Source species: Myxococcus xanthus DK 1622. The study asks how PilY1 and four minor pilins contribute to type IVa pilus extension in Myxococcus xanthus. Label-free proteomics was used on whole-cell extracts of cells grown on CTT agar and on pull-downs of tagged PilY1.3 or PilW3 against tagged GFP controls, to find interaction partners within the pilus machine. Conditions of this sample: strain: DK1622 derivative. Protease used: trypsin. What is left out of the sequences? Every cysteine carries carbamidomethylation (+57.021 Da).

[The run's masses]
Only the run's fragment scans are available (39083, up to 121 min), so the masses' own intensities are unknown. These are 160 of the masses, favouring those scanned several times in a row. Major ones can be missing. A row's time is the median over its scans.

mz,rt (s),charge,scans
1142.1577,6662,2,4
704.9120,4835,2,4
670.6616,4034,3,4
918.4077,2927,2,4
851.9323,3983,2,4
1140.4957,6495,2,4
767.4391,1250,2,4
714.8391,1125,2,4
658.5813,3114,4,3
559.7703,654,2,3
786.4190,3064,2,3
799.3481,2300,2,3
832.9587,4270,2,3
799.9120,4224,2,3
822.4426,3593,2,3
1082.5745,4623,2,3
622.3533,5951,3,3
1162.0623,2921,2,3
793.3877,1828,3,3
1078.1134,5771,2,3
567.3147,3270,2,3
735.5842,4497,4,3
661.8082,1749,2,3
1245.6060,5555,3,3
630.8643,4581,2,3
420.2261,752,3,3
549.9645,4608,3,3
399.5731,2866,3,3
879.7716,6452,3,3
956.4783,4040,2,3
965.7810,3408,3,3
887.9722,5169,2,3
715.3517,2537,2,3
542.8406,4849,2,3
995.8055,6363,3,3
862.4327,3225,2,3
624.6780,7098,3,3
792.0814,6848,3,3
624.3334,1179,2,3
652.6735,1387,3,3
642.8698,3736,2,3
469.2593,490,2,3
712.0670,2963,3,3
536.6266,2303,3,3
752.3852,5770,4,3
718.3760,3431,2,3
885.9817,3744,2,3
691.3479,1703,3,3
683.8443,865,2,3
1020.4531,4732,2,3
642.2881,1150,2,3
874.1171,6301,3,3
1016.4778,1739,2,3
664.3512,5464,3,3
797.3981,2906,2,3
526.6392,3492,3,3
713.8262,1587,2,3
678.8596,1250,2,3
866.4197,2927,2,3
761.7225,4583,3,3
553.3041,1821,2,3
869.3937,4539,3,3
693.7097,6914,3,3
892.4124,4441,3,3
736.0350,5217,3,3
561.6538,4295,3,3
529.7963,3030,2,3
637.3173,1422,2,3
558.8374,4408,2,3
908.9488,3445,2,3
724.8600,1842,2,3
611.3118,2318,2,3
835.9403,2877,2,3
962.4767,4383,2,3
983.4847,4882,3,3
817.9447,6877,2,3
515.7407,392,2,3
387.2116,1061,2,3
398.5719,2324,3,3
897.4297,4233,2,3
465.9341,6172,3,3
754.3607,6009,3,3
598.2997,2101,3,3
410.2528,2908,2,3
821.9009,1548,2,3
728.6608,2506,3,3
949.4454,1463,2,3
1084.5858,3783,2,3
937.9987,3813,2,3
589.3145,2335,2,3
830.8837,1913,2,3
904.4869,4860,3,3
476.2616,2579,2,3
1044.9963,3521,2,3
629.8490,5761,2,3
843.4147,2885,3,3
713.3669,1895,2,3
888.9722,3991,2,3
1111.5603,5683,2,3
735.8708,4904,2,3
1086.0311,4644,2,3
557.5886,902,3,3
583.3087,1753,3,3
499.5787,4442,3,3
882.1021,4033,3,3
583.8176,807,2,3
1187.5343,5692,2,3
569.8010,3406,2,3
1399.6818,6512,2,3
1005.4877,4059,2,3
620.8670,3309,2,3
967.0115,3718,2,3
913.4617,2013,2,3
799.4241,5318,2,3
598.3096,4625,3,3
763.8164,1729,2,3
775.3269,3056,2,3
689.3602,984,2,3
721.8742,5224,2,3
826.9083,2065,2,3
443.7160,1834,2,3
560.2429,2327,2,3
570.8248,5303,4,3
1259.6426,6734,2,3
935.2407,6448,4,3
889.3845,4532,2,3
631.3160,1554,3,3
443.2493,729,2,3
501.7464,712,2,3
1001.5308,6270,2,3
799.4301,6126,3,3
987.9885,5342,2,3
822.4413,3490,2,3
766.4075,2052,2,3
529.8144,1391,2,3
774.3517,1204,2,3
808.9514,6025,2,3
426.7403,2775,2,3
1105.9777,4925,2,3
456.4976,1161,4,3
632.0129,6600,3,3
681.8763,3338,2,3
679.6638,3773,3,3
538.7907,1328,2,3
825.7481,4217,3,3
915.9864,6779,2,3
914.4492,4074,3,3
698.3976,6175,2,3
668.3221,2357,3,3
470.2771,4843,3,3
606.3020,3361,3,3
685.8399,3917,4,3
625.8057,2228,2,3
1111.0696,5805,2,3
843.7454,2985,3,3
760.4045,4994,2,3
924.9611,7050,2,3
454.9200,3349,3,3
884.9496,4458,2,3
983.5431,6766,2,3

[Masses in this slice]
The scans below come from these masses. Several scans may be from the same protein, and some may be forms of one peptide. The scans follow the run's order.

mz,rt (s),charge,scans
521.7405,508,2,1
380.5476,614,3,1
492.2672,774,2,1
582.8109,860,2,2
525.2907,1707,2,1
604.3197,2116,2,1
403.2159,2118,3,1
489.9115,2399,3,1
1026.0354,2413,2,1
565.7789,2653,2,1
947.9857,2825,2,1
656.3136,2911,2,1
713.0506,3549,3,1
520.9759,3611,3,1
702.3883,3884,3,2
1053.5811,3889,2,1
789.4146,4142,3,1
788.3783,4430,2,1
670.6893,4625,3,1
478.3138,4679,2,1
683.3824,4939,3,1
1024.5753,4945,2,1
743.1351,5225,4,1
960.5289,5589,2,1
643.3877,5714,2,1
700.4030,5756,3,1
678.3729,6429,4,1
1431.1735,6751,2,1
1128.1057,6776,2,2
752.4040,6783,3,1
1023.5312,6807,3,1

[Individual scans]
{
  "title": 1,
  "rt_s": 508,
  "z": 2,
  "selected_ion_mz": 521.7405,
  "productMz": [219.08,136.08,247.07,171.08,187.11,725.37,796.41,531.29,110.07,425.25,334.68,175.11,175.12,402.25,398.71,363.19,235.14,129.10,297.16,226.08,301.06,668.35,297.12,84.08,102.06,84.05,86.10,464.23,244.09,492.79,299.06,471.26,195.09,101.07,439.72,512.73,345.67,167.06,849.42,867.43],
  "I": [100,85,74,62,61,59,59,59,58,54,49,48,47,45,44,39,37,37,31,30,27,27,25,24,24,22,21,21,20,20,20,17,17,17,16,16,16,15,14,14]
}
What it could be:
  DMAGHEGAVR 99%
Peaks accounted for: imm E-18 84.05; imm E 102.06; imm H 110.07; y1 175.12; internal-GH 195.09; a2 219.08; b2 247.07; y6^2 334.68; y7^2 363.19; y8^2 398.71; y4 402.25; y9^2 464.23; parent-18^2 512.73; y5 531.29; y6 668.35; y7 725.37; y8 796.41

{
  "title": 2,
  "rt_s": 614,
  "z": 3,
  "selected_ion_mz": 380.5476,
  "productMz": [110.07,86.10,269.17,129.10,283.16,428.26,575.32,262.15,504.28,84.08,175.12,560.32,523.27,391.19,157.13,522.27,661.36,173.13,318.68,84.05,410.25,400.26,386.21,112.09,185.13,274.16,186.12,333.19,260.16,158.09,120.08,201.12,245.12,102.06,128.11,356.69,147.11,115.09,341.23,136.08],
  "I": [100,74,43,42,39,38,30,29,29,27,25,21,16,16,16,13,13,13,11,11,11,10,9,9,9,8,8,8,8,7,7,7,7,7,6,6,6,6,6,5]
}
What it could be:
  RALSHALESR 99%
Peaks accounted for: imm E-18 84.05; imm L/I 86.10; imm E 102.06; imm H 110.07; imm R-17 112.09; internal-AL-28 157.13; y1-17 158.09; internal-LS-28 173.13; y1 175.12; internal-AL 185.13; internal-LS 201.12; y2-17 245.12; y2 262.15; b5-18^2 274.16; b5^2 283.16; b6^2 318.68; b3 341.23; y6^2 356.69; y3 391.19; a4 400.26; b4-18 410.25; b4 428.26; y4 504.28; y5 575.32

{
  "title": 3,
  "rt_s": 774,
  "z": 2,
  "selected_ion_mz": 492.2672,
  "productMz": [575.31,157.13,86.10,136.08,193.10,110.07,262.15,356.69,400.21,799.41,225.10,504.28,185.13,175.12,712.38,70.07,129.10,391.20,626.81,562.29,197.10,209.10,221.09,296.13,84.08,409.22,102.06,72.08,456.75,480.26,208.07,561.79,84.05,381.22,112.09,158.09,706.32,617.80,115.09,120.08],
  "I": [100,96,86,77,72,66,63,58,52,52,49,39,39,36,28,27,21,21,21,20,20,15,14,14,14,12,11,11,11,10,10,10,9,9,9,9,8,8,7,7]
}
Compared with scan 2, the neutral mass is about 156.10 Da lighter. Shared peaks include scan 2's y1, y2, y4, y5 and y6^2. Shifted by that mass: scan 2's b3 to 185.13 (b2 here).
What it could be:
  ALSHALESR 99%
Peaks accounted for: imm E-18 84.05; imm L/I 86.10; imm E 102.06; imm H 110.07; imm R-17 112.09; a2 157.13; y1-17 158.09; y1 175.12; b2 185.13; internal-SH-28 197.10; internal-HA 209.10; internal-SH 225.10; y2 262.15; internal-SHA 296.13; y6^2 356.69; a4 381.22; y7^2 400.21; b4 409.22; y8^2 456.75; b5 480.26; y4 504.28; y5 575.31; y6 712.38; y7 799.41

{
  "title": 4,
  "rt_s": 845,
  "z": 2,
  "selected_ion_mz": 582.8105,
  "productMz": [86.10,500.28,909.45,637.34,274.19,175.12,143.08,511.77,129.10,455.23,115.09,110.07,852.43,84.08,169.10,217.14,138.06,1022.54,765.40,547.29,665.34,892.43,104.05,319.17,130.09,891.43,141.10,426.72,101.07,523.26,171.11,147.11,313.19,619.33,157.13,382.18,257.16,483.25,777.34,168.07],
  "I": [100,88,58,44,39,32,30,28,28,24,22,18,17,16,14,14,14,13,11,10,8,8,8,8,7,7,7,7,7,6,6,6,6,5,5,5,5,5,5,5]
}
What it could be:
  AALGSQHPEVR 99%
Peaks accounted for: imm L/I 86.10; imm Q 101.07; imm H 110.07; a2 115.09; b2 143.08; internal-LG 171.11; y1 175.12; y2-17 257.16; y2 274.19; b4 313.19; y5^2 319.17; y7^2 426.72; y8^2 455.23; y4-17 483.25; y4 500.28; y9^2 511.77; y10^2 547.29; y5-18 619.33; y5 637.34; b7 665.34; y6 765.40; y7 852.43; b9 891.43; y8-17 892.43; y8 909.45; y9 1022.54

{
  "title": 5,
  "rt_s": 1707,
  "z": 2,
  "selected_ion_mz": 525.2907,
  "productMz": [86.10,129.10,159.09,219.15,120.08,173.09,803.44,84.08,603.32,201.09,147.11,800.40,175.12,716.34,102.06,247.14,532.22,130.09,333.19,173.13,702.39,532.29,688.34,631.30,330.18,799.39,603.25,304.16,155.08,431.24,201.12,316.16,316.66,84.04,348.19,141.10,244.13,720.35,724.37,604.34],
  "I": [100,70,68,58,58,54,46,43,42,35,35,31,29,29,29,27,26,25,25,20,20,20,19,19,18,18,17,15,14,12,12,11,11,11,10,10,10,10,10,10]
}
What it could be:
  VFTVATGAQR 99%
Peaks accounted for: imm Q-17 84.04; imm F 120.08; y1 175.12; a2 219.15; b2 247.14; b3-18 330.18; b3 348.19; y4 431.24; y5 532.29; y6 603.32; y7 702.39; y8 803.44

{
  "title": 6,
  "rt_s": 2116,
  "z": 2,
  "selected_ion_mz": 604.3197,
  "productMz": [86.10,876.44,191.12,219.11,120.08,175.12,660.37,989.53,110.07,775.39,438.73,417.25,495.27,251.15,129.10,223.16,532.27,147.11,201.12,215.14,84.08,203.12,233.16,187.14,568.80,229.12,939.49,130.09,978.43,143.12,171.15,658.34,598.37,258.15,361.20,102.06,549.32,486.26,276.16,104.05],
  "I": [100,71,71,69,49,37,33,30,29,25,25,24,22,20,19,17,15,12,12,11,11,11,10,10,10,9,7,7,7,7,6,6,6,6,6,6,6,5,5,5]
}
What it could be:
  AFITDKDLER 99%
Peaks accounted for: imm K-17 84.08; imm L/I 86.10; imm E 102.06; imm F 120.08; y1 175.12; internal-IT-28 187.14; a2 191.12; internal-DL-28 201.12; internal-IT 215.14; b2 219.11; internal-DL 229.12; y3 417.25; y7^2 438.73; y8-18^2 486.26; y8^2 495.27; y4 532.27; y9^2 568.80; y5 660.37; y6 775.39; y7 876.44; y8 989.53

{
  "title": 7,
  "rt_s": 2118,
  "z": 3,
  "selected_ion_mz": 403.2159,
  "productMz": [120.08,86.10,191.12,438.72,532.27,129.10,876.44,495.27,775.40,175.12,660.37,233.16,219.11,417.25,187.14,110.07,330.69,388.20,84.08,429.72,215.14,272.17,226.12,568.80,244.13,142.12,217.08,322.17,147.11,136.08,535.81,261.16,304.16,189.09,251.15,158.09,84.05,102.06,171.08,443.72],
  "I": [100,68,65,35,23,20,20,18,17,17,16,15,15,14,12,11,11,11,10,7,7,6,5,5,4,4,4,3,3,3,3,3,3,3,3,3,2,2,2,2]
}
The same neutral mass as scan 6, in a different charge state and at about the same time. The peaks in common include scan 6's y3, y4, y5, y6, y7, y7^2, y8^2 and y9^2.
What it could be:
  AFITDKDLER 99%
Peaks accounted for: imm E-18 84.05; imm K-17 84.08; imm L/I 86.10; imm E 102.06; imm F 120.08; y1-17 158.09; y1 175.12; internal-IT-28 187.14; internal-TD-28 189.09; a2 191.12; internal-IT 215.14; internal-TD 217.08; b2 219.11; internal-FI-28 233.16; internal-DK 244.13; internal-FI 261.16; y2 304.16; y5-17^2 322.17; y5^2 330.69; y6^2 388.20; y3 417.25; y7-18^2 429.72; y7^2 438.72; y8^2 495.27; y4 532.27; y9^2 568.80; y5 660.37; y6 775.40; y7 876.44

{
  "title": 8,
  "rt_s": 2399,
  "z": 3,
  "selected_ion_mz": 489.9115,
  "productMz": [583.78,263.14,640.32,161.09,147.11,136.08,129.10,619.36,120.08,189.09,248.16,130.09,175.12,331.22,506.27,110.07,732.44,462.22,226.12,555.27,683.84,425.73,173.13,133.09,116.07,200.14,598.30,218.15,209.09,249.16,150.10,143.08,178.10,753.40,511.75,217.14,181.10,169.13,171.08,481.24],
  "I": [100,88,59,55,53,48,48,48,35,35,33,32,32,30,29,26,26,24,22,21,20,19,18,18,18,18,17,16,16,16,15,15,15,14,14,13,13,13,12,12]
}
What it could be:
  TSLGSVFTGGDDRR 99%
Peaks accounted for: imm F 120.08; a2 161.09; b2-18 171.08; y1 175.12; b2 189.09; y2 331.22; y8^2 462.22; y9^2 511.75; y10^2 555.27; y11^2 583.78; y12^2 640.32; y13^2 683.84

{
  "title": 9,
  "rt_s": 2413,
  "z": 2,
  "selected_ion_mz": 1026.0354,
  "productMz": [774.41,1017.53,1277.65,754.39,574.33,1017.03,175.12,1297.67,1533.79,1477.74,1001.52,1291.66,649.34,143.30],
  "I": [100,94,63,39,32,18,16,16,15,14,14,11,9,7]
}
What it could be:
  RAQGVAGNPPITDAELQSAR 60%
Peaks accounted for: y1 175.12; y5 574.33; y12^2 649.34; b8 754.39; y7 774.41; parent-18^2 1017.03; parent-17^2 1017.53; b13 1277.65; y12 1297.67; b15 1477.74

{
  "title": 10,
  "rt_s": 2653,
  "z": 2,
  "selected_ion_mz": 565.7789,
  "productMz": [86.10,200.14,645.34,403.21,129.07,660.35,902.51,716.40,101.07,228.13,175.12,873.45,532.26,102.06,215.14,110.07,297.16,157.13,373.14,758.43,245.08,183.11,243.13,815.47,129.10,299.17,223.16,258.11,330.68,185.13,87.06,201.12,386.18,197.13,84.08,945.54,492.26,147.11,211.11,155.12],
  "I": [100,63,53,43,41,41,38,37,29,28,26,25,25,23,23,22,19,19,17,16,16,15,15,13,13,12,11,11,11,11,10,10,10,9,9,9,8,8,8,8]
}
What it could be:
  GAEDIIEPMR 99%
Peaks accounted for: imm L/I 86.10; a2 101.07; imm E 102.06; b2 129.07; y1 175.12; internal-IE-28 215.14; internal-IE 243.13; internal-ED 245.08; b3 258.11; b4 373.14; y3-17 386.18; y3 403.21; y4 532.26; y5 645.34; y6 758.43; y7 873.45

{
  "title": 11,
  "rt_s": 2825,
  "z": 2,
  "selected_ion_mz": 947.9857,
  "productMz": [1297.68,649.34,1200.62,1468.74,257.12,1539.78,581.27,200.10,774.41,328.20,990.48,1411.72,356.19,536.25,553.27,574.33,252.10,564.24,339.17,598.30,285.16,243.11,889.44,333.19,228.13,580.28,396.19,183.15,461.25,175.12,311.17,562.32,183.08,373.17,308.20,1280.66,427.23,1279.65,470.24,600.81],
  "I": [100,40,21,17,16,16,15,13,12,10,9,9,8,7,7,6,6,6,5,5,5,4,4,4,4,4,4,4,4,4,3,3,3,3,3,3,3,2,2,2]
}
What it could be:
  AQGVAGNPPITDAELQSAR 99%
Peaks accounted for: y1 175.12; b2-17 183.08; b2 200.10; internal-GVA 228.13; internal-AGN 243.11; b3 257.12; internal-QGV 285.16; internal-PPI 308.20; a4 328.20; y3 333.19; b4-17 339.17; b4 356.19; b5 427.23; y4 461.25; y5 574.33; b7-18 580.28; b7-17 581.27; b7 598.30; y11^2 600.81; y12^2 649.34; y7 774.41; y8 889.44; y9 990.48; y11 1200.62; y12-18 1279.65; y12-17 1280.66; y12 1297.68; y13 1411.72; y14 1468.74; y15 1539.78

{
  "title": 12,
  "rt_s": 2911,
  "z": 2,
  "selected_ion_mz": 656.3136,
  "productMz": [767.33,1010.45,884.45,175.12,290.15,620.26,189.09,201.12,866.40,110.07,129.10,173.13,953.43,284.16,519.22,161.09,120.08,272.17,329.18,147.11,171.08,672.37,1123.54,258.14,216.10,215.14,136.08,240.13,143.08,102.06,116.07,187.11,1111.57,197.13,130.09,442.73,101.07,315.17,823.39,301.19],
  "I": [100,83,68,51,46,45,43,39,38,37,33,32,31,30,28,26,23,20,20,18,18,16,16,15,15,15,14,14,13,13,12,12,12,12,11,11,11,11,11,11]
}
What it could be:
  TSLGSVFTGGDDR 99%
Peaks accounted for: imm F 120.08; a2 161.09; b2-18 171.08; internal-SL-28 173.13; y1 175.12; internal-SV 187.11; b2 189.09; internal-SL 201.12; internal-TGG 216.10; internal-SLG-18 240.13; internal-SLG 258.14; b3-18 284.16; y2 290.15; y5 519.22; y6 620.26; y7 767.33; y8 866.40; y9 953.43; y10 1010.45; y11 1123.54

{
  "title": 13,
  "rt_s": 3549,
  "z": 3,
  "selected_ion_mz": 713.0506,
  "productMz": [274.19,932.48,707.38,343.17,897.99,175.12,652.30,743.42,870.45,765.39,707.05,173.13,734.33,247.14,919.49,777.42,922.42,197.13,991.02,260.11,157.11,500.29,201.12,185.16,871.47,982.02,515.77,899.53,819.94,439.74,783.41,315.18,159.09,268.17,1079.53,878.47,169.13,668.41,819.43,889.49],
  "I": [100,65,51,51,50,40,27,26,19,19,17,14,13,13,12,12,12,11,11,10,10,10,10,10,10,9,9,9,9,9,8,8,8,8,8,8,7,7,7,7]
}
What it could be:
  RGEPPDLLTSALSSGRPEVR 90%
Peaks accounted for: y1-18 157.11; internal-LS-28 173.13; y1 175.12; internal-LS 201.12; y2 274.19; a3 315.18; b3 343.17; b8^2 439.74; y4 500.29; b6 652.30; parent-18^3 707.05; parent-17^3 707.38; y14^2 743.42; b7 765.39; y7-17 783.41; b16^2 819.43; b16^2 13C 819.94; y8-17 870.45; b8 878.47; y17-17^2 889.49; y17^2 897.99; b18^2 932.48; b19^2 982.02; y19^2 991.02

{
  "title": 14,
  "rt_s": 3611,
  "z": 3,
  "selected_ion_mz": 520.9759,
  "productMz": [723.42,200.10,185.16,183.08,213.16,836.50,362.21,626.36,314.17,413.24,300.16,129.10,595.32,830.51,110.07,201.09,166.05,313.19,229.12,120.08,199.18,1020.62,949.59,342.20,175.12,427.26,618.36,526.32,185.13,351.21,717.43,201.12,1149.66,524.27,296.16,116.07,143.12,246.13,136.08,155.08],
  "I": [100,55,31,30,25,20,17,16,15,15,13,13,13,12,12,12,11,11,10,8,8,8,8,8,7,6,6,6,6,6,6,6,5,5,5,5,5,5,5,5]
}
What it could be:
  AQLVEALLPPRPEK 99%
Peaks accounted for: y1-18 129.10; b2-17 183.08; internal-AL 185.13; internal-LV-28 185.16; b2 200.10; internal-EA 201.09; internal-VE-28 201.12; internal-LV 213.16; internal-VE 229.12; b3-17 296.16; internal-VEA 300.16; b3 313.19; internal-EAL 314.17; internal-LVE 342.20; internal-PPR 351.21; y6^2 362.21; internal-LVEA 413.24; internal-EALL 427.26; b5-17 524.27; y5 626.36; y6 723.42; y7 836.50; y8 949.59; y9 1020.62; y10 1149.66

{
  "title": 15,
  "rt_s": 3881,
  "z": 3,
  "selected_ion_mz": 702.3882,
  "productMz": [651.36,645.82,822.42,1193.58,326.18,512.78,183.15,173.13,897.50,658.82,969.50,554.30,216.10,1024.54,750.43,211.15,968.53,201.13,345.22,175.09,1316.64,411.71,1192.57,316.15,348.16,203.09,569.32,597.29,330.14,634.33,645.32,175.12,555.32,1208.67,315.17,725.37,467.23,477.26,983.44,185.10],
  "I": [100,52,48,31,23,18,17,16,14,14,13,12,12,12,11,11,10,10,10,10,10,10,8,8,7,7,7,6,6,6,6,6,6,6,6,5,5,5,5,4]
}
What it could be:
  SLDAGGKPVQALAFVPPANPR 99%
Peaks accounted for: y3-17^2 185.10; b7^2 315.17; b3 316.15; y6^2 326.18; b10^2 477.26; b11^2 512.78; y5 554.30; b12^2 569.32; y6-17 634.33; y6 651.36; y7 750.43; y8 897.50; y9 968.53; b11 1024.54; b13 1208.67
Probable co-eluting peptide: AMSQVLSAPSYFPGGHEGLR (3+, m/z 702.01): y3 345.22; y7 725.37; y8 822.42; y12 1316.64

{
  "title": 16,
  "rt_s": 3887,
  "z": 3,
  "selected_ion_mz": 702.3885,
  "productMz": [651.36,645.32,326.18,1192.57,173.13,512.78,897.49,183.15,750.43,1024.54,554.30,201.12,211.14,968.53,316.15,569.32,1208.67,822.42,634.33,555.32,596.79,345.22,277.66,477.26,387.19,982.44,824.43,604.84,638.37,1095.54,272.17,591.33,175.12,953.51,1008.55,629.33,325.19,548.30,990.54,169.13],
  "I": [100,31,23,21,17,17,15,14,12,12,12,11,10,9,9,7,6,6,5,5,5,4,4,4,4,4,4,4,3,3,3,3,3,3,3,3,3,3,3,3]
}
The same precursor as scan 15 and at about the same time. Shared peaks include scan 15's b12^2, b13, y5, y6, y6^2, y7, y8 and y9.
What it could be:
  SLDAGGKPVQALAFVPPANPR 99%
Peaks accounted for: a2 173.13; y1 175.12; b2 201.12; y2 272.17; y5^2 277.66; b3 316.15; internal-PVQ 325.19; y6^2 326.18; b4 387.19; b10^2 477.26; b11^2 512.78; y5 554.30; b12^2 569.32; b13^2 604.84; b7 629.33; y6-17 634.33; y6 651.36; y7 750.43; y8 897.49; b10 953.51; y9 968.53; b11 1024.54; b13 1208.67

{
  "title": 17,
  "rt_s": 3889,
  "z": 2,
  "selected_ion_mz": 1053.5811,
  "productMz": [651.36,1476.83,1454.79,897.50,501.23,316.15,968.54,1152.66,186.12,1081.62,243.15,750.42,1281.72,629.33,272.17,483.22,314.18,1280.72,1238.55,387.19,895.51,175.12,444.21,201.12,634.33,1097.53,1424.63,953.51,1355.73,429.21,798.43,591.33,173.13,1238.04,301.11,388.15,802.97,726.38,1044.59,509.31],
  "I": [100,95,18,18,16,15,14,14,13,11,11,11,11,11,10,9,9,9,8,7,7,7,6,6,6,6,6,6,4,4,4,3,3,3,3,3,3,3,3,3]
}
What it could be:
  SLDAGGKPVQALAFVPPANPR selected as M+1 99%
Peaks accounted for: a2 173.13; y1 175.12; internal-GK 186.12; b2 201.12; internal-GGK 243.15; y2 272.17; internal-DAGG 301.11; internal-AGGK 314.18; b3 316.15; b4 387.19; b5 444.21; b6-18 483.22; b6 501.23; internal-PVQAL 509.31; b7 629.33; y6-17 634.33; y6 651.36; b8 726.38; y7 750.42; y15^2 802.97; y18^2 895.51; y8 897.50; b10 953.51; y9 968.54; y10 1081.62; y11 1152.66; y12 1280.72; y12 13C 1281.72; b14 1355.73; b15 1454.79; y14 1476.83

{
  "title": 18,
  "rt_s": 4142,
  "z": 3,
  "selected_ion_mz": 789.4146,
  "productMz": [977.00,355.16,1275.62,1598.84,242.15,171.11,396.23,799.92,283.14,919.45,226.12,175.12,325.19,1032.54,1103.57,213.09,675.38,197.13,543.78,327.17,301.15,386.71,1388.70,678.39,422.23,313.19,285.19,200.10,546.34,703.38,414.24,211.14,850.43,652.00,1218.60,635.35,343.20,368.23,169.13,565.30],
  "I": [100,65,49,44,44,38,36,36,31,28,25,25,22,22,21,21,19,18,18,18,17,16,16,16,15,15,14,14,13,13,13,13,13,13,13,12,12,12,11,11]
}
What it could be:
  LGAATPGAEPLLGDALEDESGKVR 99%
Peaks accounted for: b2 171.11; y1 175.12; internal-GAA 200.10; internal-PL 211.14; internal-PGA 226.12; b3 242.15; a4 285.19; internal-GAAT 301.15; b4 313.19; internal-ATPG 327.17; internal-PGAE 355.16; b5-18 396.23; b5 414.24; y10-17^2 543.78; y5 546.34; internal-PGAEPL 565.30; y6 675.38; y15^2 799.92; y8 919.45; y19^2 977.00; y9 1032.54; y10 1103.57; y11 1218.60; y12 1275.62; y13 1388.70; y15 1598.84

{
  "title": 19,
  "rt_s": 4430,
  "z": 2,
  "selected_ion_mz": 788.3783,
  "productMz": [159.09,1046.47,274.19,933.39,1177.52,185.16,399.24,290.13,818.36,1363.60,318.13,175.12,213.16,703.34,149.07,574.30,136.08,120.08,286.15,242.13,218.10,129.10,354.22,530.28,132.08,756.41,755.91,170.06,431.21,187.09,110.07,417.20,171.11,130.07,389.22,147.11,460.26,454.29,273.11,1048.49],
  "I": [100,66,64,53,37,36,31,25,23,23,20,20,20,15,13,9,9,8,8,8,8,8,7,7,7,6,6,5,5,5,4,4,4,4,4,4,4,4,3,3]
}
What it could be:
  LVWMLDDENADVR 99%
Peaks accounted for: imm W 159.09; y1 175.12; a2 185.16; b2 213.16; y2 274.19; internal-VW 286.15; internal-WM-28 290.13; internal-WM 318.13; y3 389.22; b3 399.24; internal-VWM 417.20; internal-WML 431.21; y4 460.26; b4 530.28; y5 574.30; y6 703.34; y7 818.36; y8 933.39; y9 1046.47; y10 1177.52; y11 1363.60

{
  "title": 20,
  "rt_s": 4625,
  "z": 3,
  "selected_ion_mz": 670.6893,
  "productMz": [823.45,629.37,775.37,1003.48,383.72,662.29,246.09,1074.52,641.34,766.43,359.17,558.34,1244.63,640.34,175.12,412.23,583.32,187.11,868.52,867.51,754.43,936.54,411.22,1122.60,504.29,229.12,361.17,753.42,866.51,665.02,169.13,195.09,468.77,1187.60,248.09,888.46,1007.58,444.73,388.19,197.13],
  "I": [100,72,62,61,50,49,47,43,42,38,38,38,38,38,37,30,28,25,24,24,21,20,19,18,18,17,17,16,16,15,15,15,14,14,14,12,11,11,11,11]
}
What it could be:
  RGDEGFLLDALGHANVAVR 99%
Peaks accounted for: y1 175.12; internal-GH 195.09; internal-LD 229.12; y7^2 383.72; b7^2 388.19; y8^2 412.23; b8^2 444.73; y9^2 468.77; y10^2 504.29; y5 558.34; y6 629.37; b6 662.29; parent-17^3 665.02; y7 766.43; b7 775.37; y8 823.45; b8 888.46; y9 936.54; b9 1003.48; y10 1007.58; b10 1074.52; y11 1122.60; b11 1187.60; b12 1244.63
Probable co-eluting peptide: MNLILLGPPNAGK (2+, m/z 669.38): b2 246.09; b3 359.17; y6 583.32; y7 640.34; y8 753.42; y9 866.51

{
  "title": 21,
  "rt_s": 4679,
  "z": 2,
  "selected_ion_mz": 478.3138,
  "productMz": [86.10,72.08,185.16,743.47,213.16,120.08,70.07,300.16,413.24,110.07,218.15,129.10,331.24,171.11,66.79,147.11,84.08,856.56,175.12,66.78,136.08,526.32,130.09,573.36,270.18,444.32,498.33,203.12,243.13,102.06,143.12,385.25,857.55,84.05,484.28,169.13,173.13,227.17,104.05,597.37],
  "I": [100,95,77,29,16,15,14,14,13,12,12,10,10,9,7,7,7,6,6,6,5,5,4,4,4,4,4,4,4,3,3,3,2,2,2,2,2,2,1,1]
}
What it could be:
  VLGLELLAK 99%
Peaks accounted for: imm V 72.08; imm E-18 84.05; imm K-17 84.08; imm L/I 86.10; imm E 102.06; y1-18 129.10; y1-17 130.09; internal-LG-28 143.12; y1 147.11; internal-LG 171.11; a2 185.16; b2 213.16; y2 218.15; internal-LL 227.17; internal-LE 243.13; b3 270.18; internal-GLE 300.16; y3 331.24; internal-LGLE 413.24; y4 444.32; y5 573.36; y7 743.47

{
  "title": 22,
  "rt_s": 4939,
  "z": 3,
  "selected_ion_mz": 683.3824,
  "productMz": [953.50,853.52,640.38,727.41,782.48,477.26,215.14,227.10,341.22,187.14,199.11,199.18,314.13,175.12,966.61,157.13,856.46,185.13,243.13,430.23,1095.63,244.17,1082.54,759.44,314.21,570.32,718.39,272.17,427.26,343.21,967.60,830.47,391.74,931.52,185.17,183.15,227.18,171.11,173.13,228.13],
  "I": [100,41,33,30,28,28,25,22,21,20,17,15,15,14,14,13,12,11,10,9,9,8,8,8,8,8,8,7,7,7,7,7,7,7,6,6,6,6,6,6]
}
What it could be:
  KAALDALVALEPESPLSAPR 99%
Peaks accounted for: internal-AL-28 157.13; internal-VA 171.11; y1 175.12; internal-AL 185.13; internal-EP-28 199.11; internal-LE-28 215.14; internal-EP 227.10; internal-LE 243.13; y2 272.17; internal-PES 314.13; y3 343.21; b8^2 391.74; b9^2 427.26; y9^2 477.26; b6 570.32; y6 640.38; y7 727.41; b8 782.48; b9 853.52; y8 856.46; y9 953.50; b10 966.61; y10 1082.54; b11 1095.63

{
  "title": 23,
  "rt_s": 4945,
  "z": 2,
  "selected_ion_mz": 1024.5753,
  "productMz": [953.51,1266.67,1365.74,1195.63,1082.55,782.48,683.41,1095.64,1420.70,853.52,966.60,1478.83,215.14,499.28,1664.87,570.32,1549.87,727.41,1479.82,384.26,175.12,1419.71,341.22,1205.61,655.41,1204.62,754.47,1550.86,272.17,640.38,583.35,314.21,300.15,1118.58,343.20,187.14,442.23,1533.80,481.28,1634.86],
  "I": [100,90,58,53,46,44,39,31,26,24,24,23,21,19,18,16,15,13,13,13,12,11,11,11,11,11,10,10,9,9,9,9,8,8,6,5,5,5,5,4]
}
The same neutral mass as scan 22, at another charge and at about the same time. Shared peaks include scan 22's b11, y1, y2, y3, y6, y7, y9 and y10.
What it could be:
  KAALDALVALEPESPLSAPR 99%
Peaks accounted for: y1 175.12; y2 272.17; internal-ALD 300.15; y3 343.20; b4 384.26; b5-18 481.28; b5 499.28; b6 570.32; y6 640.38; a7 655.41; b7 683.41; y7 727.41; b8 782.48; b9 853.52; y9 953.51; b10 966.60; y10 1082.55; b11 1095.64; y11 1195.63; y12 1266.67; y13 1365.74; y14 1478.83; y15 1549.87; y16 1664.87

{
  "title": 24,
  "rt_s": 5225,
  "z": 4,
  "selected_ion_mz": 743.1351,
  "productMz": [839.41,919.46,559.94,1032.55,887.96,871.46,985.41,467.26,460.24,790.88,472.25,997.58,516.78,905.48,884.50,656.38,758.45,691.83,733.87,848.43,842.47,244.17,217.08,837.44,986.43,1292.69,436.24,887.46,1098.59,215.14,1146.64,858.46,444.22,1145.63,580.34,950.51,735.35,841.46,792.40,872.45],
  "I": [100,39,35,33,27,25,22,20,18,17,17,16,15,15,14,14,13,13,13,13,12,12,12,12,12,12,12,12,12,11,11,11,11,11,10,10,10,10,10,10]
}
What it could be:
  DTGHAGPVLALLFPPTPTAKPGEEEPGDR 90%
Peaks accounted for: b2 217.08; y4 444.22; b10^2 460.24; b11^2 516.78; y16^3 559.94; y13^2 691.83; b8 735.35; y15^2 790.88; y16^2 839.41; b9 848.43; b10 919.46; b11 1032.55; b12 1145.63; b12 13C 1146.64; b13 1292.69

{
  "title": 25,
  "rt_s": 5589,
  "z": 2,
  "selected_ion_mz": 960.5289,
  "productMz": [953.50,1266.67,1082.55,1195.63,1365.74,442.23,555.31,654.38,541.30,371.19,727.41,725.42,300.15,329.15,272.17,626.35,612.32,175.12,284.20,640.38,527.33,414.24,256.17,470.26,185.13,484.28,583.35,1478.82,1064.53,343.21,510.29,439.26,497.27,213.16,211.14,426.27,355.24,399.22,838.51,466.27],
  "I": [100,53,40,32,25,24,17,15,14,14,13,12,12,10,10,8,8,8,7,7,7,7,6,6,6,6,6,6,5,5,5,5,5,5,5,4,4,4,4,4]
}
Relative to scan 22, this peptide measures about 128.08 Da lighter. Shared peaks include scan 22's y1, y2, y3, y6, y7, y9 and y10. Moved by the same mass: scan 22's b8 to 654.38 (b7 here), b9 to 725.42 (b8 here), b10 to 838.51 (b9 here).
What it could be:
  AALDALVALEPESPLSAPR 99%
Peaks accounted for: y1 175.12; internal-AL 185.13; internal-PL 211.14; internal-LV 213.16; b3 256.17; y2 272.17; internal-ALV 284.20; internal-ALD 300.15; y3 343.21; internal-ALVA 355.24; b4 371.19; internal-DALV 399.22; a5 414.24; b5 442.23; internal-PLSAP 466.27; b6 555.31; y6 640.38; b7 654.38; b8 725.42; y7 727.41; b9 838.51; y9 953.50; y10-18 1064.53; y10 1082.55; y11 1195.63; y12 1266.67; y13 1365.74; y14 1478.82

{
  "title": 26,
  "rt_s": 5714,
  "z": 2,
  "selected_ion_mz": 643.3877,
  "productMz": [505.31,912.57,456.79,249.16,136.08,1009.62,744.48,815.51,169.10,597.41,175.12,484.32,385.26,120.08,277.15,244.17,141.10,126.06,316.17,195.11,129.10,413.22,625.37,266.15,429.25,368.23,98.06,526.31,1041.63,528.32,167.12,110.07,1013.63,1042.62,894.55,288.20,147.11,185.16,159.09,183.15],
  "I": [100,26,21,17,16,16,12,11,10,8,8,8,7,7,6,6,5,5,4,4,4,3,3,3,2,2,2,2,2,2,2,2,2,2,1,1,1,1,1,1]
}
What it could be:
  LYPPAFLVPLR 99%
Peaks accounted for: imm F 120.08; imm Y 136.08; internal-PA-28 141.10; internal-PP-28 167.12; internal-PA 169.10; y1 175.12; internal-PP 195.11; a2 249.16; internal-PPA 266.15; b2 277.15; y2 288.20; internal-PAF 316.17; y3-17 368.23; y3 385.26; internal-PPAF 413.22; internal-PAFL 429.25; y8^2 456.79; y4 484.32; y9^2 505.31; internal-PPAFL 526.31; internal-PAFLV 528.32; y5 597.41; internal-PPAFLV 625.37; y6 744.48; y7 815.51; y8 912.57; y9 1009.62

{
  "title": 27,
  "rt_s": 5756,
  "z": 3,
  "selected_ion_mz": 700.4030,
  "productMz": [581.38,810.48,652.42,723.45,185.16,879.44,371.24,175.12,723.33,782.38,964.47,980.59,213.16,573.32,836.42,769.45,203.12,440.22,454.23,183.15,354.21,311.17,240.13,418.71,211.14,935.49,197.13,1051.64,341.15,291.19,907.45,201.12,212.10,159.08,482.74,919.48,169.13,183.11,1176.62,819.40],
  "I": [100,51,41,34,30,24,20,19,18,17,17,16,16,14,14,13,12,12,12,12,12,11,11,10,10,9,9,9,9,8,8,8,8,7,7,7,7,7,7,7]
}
What it could be:
  LVPNEN[Deamidated]GPLLAGLSAAPLPVR 85%
  LVPN[Deamidated]ENGPLLAGLSAAPLPVR 10%
Peaks accounted for under the best match: internal-SA 159.08; internal-VP-28 169.13; y1 175.12; internal-LS-18 183.11; internal-PL-28 183.15; a2 185.16; internal-VP 197.13; internal-LS 201.12; internal-PL 211.14; internal-PN 212.10; b2 213.16; internal-AAP 240.13; y5^2 291.19; internal-VPN 311.17; internal-PNE 341.15; y3-17 354.21; y3 371.24; y5 581.38; y6 652.42; y7 723.45; y8 810.48; b9 935.49; y10 980.59; b12 1176.62

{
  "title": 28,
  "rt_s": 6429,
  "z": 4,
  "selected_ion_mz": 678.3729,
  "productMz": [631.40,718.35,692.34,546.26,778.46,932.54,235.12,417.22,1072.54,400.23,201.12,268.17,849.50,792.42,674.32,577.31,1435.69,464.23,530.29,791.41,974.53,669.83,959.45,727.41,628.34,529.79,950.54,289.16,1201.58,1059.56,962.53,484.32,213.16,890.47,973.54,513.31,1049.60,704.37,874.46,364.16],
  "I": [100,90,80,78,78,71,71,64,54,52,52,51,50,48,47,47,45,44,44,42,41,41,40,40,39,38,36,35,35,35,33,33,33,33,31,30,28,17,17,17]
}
What it could be:
  RLLTFFATVLLPHELGDLQEQGGR 99%
Peaks accounted for: internal-TV 201.12; internal-PH 235.12; y3 289.16; internal-PHE 364.16; y4 417.22; b4 484.32; y5 546.26; b5 631.40; y12^2 669.83; y6 674.32; y13^2 718.35; b6 778.46; b7 849.50; b8-18 932.54; b8 950.54; y9 959.45; b17^2 962.53; b9 1049.60; y10 1072.54; y11 1201.58; y13 1435.69
Probable co-eluting peptide: VLLQDFTGVPAVVDLAAM[Oxidation]R (3+, m/z 677.70): b2 213.16; y4 464.23; y5 577.31; y6 692.34; y7 791.41; y8 890.47; b9 973.54

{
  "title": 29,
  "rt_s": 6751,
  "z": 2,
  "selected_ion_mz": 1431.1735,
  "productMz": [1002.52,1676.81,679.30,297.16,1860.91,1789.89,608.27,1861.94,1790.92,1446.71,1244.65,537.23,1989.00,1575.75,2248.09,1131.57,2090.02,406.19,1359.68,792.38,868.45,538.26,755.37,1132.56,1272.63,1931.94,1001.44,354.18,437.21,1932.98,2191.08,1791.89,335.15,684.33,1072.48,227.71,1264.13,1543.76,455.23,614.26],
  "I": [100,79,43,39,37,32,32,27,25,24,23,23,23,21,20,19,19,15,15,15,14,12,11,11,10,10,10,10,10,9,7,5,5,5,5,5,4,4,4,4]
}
What it could be:
  DAMPAQGTTGAAITESDLEPLLAAMACR 99%
Peaks accounted for: internal-PAQ 297.16; y2 335.15; internal-PAQG 354.18; y3 406.19; internal-PAQGT 455.23; y4 537.23; y5 608.27; b6 614.26; y6 679.30; y7 792.38; b11 1001.44; y9 1002.52; b12 1072.48; y10 1131.57; y11 1244.65; y25-17^2 1264.13; y25^2 1272.63; y12 1359.68; y13 1446.71; y14 1575.75; y15 1676.81; y16 1789.89; y17 1860.91; y18 1931.94; y19 1989.00; y20 2090.02; y21 2191.08; y22 2248.09

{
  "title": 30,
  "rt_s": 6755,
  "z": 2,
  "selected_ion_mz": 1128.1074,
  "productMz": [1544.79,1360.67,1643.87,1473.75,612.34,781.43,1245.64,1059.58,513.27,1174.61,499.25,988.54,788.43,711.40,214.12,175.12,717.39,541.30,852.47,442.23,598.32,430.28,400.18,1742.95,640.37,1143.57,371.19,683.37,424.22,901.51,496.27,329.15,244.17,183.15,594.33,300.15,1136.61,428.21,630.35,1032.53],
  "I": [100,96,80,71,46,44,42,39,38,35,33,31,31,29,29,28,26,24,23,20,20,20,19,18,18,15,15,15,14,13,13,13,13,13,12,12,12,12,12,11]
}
What it could be:
  AAALDAVVALDADASLASAEAALR 90%
Peaks accounted for: y1 175.12; b3 214.12; internal-ALD 300.15; internal-AALD 371.19; b5-18 424.22; y4 430.28; b5 442.23; b6 513.27; b7-18 594.33; b7 612.34; y6 630.35; b8 711.40; y7 717.39; y8 788.43; y9 901.51; y10 988.54; y11 1059.58; y12 1174.61; y13 1245.64; y14 1360.67; y15 1473.75; y16 1544.79; y17 1643.87

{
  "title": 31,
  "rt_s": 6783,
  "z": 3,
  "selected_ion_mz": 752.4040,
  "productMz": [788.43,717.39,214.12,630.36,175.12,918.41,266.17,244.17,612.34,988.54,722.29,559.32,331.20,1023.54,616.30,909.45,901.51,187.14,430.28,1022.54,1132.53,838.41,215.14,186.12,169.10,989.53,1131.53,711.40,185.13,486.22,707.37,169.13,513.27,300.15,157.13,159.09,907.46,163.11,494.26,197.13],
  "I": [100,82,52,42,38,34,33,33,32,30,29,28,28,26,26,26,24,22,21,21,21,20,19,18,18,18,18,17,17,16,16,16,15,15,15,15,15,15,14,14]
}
Same neutral mass as scan 30, in a different charge state and at about the same time. The peaks in common include that scan's b8, y1, y4, y6, y7, y8, y9 and y10.
What it could be:
  AAALDAVVALDADASLASAEAALR 99%
Peaks accounted for: internal-AL-28 157.13; y1 175.12; internal-AL 185.13; a3 186.12; b3 214.12; internal-ALD 300.15; y4 430.28; b6 513.27; y5 559.32; b7 612.34; y6 630.36; b8 711.40; y7 717.39; y8 788.43; y9 901.51; y10 988.54
Probable co-eluting peptide: MRGDDFPVVNVLAMAAAYSPK (3+, m/z 751.38): y2 244.17; y3 331.20; y4 494.26; y7 707.37; b6 722.29; y8 838.41; y9 909.45; b8 918.41; y10 1022.54; b10 1131.53

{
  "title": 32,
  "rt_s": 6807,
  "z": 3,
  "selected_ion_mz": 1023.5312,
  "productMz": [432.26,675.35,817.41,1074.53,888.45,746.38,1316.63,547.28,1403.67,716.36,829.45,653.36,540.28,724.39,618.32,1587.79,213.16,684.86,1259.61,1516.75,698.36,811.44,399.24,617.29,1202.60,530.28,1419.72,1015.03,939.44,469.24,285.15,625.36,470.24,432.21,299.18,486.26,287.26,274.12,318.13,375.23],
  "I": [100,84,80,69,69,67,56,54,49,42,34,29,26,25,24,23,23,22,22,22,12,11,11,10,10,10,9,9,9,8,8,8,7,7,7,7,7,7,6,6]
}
What it could be:
  VLWSTELPSAVNALALSGGQWAAAGADGTVR 99%
Peaks accounted for: b2 213.16; internal-WS 274.12; internal-AVN 285.15; internal-STE 318.13; y3 375.23; b3 399.24; y4 432.26; internal-PSAVN 469.24; b4 486.26; internal-PSAVNA 540.28; y5 547.28; y6 618.32; y7 675.35; b6-18 698.36; b6 716.36; y8 746.38; b7-18 811.44; y9 817.41; b7 829.45; y10 888.45; y11 1074.53; y12 1202.60; y13 1259.61; y14 1316.63; y15 1403.67; y29-18^2 1419.72; y16 1516.75; y17 1587.79

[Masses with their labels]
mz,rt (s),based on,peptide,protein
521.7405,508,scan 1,DMAGHEGAVR,WD domain G-beta repeat/PBS lyase HEAT-like repeat protein (Q1DFZ8)
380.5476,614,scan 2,RALSHALESR,WD domain G-beta repeat/PBS lyase HEAT-like repeat protein (Q1DFZ8)
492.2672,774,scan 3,ALSHALESR,WD domain G-beta repeat/PBS lyase HEAT-like repeat protein (Q1DFZ8)
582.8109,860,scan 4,AALGSQHPEVR,WD domain G-beta repeat/PBS lyase HEAT-like repeat protein (Q1DFZ8)
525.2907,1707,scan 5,VFTVATGAQR,WD domain G-beta repeat/PBS lyase HEAT-like repeat protein (Q1DFZ8)
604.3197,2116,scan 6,AFITDKDLER,WD domain G-beta repeat/PBS lyase HEAT-like repeat protein (Q1DFZ8)
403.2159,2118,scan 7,AFITDKDLER,WD domain G-beta repeat/PBS lyase HEAT-like repeat protein (Q1DFZ8)
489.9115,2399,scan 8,TSLGSVFTGGDDRR,WD domain G-beta repeat/PBS lyase HEAT-like repeat protein (Q1DFZ8)
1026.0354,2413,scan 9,RAQGVAGNPPITDAELQSAR (uncertain),"WD domain G-beta repeat/PBS lyase HEAT-like repeat protein (Q1DFZ8), if the peptide is right"
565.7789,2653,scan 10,GAEDIIEPMR,WD domain G-beta repeat/PBS lyase HEAT-like repeat protein (Q1DFZ8)
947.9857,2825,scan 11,AQGVAGNPPITDAELQSAR,WD domain G-beta repeat/PBS lyase HEAT-like repeat protein (Q1DFZ8)
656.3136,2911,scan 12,TSLGSVFTGGDDR,WD domain G-beta repeat/PBS lyase HEAT-like repeat protein (Q1DFZ8)
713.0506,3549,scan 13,RGEPPDLLTSALSSGRPEVR,WD domain G-beta repeat/PBS lyase HEAT-like repeat protein (Q1DFZ8)
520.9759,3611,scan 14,AQLVEALLPPRPEK,WD domain G-beta repeat/PBS lyase HEAT-like repeat protein (Q1DFZ8)
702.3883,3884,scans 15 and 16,SLDAGGKPVQALAFVPPANPR,WD domain G-beta repeat/PBS lyase HEAT-like repeat protein (Q1DFZ8)
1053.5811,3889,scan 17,SLDAGGKPVQALAFVPPANPR selected as M+1,WD domain G-beta repeat/PBS lyase HEAT-like repeat protein (Q1DFZ8)
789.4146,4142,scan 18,LGAATPGAEPLLGDALEDESGKVR,WD domain G-beta repeat/PBS lyase HEAT-like repeat protein (Q1DFZ8)
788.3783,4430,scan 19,LVWMLDDENADVR,WD domain G-beta repeat/PBS lyase HEAT-like repeat protein (Q1DFZ8)
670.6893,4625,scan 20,RGDEGFLLDALGHANVAVR,WD domain G-beta repeat/PBS lyase HEAT-like repeat protein (Q1DFZ8)
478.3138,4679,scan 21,VLGLELLAK,WD domain G-beta repeat/PBS lyase HEAT-like repeat protein (Q1DFZ8)
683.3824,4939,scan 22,KAALDALVALEPESPLSAPR,WD domain G-beta repeat/PBS lyase HEAT-like repeat protein (Q1DFZ8)
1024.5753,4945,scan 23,KAALDALVALEPESPLSAPR,WD domain G-beta repeat/PBS lyase HEAT-like repeat protein (Q1DFZ8)
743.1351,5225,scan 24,DTGHAGPVLALLFPPTPTAKPGEEEPGDR,WD domain G-beta repeat/PBS lyase HEAT-like repeat protein (Q1DFZ8)
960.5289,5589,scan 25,AALDALVALEPESPLSAPR,WD domain G-beta repeat/PBS lyase HEAT-like repeat protein (Q1DFZ8)
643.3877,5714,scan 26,LYPPAFLVPLR,WD domain G-beta repeat/PBS lyase HEAT-like repeat protein (Q1DFZ8)
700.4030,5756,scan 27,LVPNEN[Deamidated]GPLLAGLSAAPLPVR (site uncertain),WD domain G-beta repeat/PBS lyase HEAT-like repeat protein (Q1DFZ8)
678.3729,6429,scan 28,RLLTFFATVLLPHELGDLQEQGGR,WD domain G-beta repeat/PBS lyase HEAT-like repeat protein (Q1DFZ8)
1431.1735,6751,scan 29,DAMPAQGTTGAAITESDLEPLLAAMACR,WD domain G-beta repeat/PBS lyase HEAT-like repeat protein (Q1DFZ8)
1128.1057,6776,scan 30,AAALDAVVALDADASLASAEAALR,WD domain G-beta repeat/PBS lyase HEAT-like repeat protein (Q1DFZ8)
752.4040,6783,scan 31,AAALDAVVALDADASLASAEAALR,WD domain G-beta repeat/PBS lyase HEAT-like repeat protein (Q1DFZ8)
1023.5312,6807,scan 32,VLWSTELPSAVNALALSGGQWAAAGADGTVR,WD domain G-beta repeat/PBS lyase HEAT-like repeat protein (Q1DFZ8)

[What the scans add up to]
- Scans 1, 2, 3, 4, 5, 6, 7, 8, 10, 11, 12, 13, 14, 15, 16, 17, 18, 19, 20, 21, 22, 23, 24, 25, 26, 27, 28, 29, 30, 31 and 32: 26 peptides of WD domain G-beta repeat/PBS lyase HEAT-like repeat protein (MXAN_0142, Q1DFZ8). These scans cover residues 46-76, 162-181, 219-247, 270-290, 294-307, 408-447, 548-557, 579-625, 680-716, 733-756, 891-911, 922-952, 966-989, 997-1015, 1093-1112 and 1130-1143 of its 2179 residues. Scan 9 may belong here too.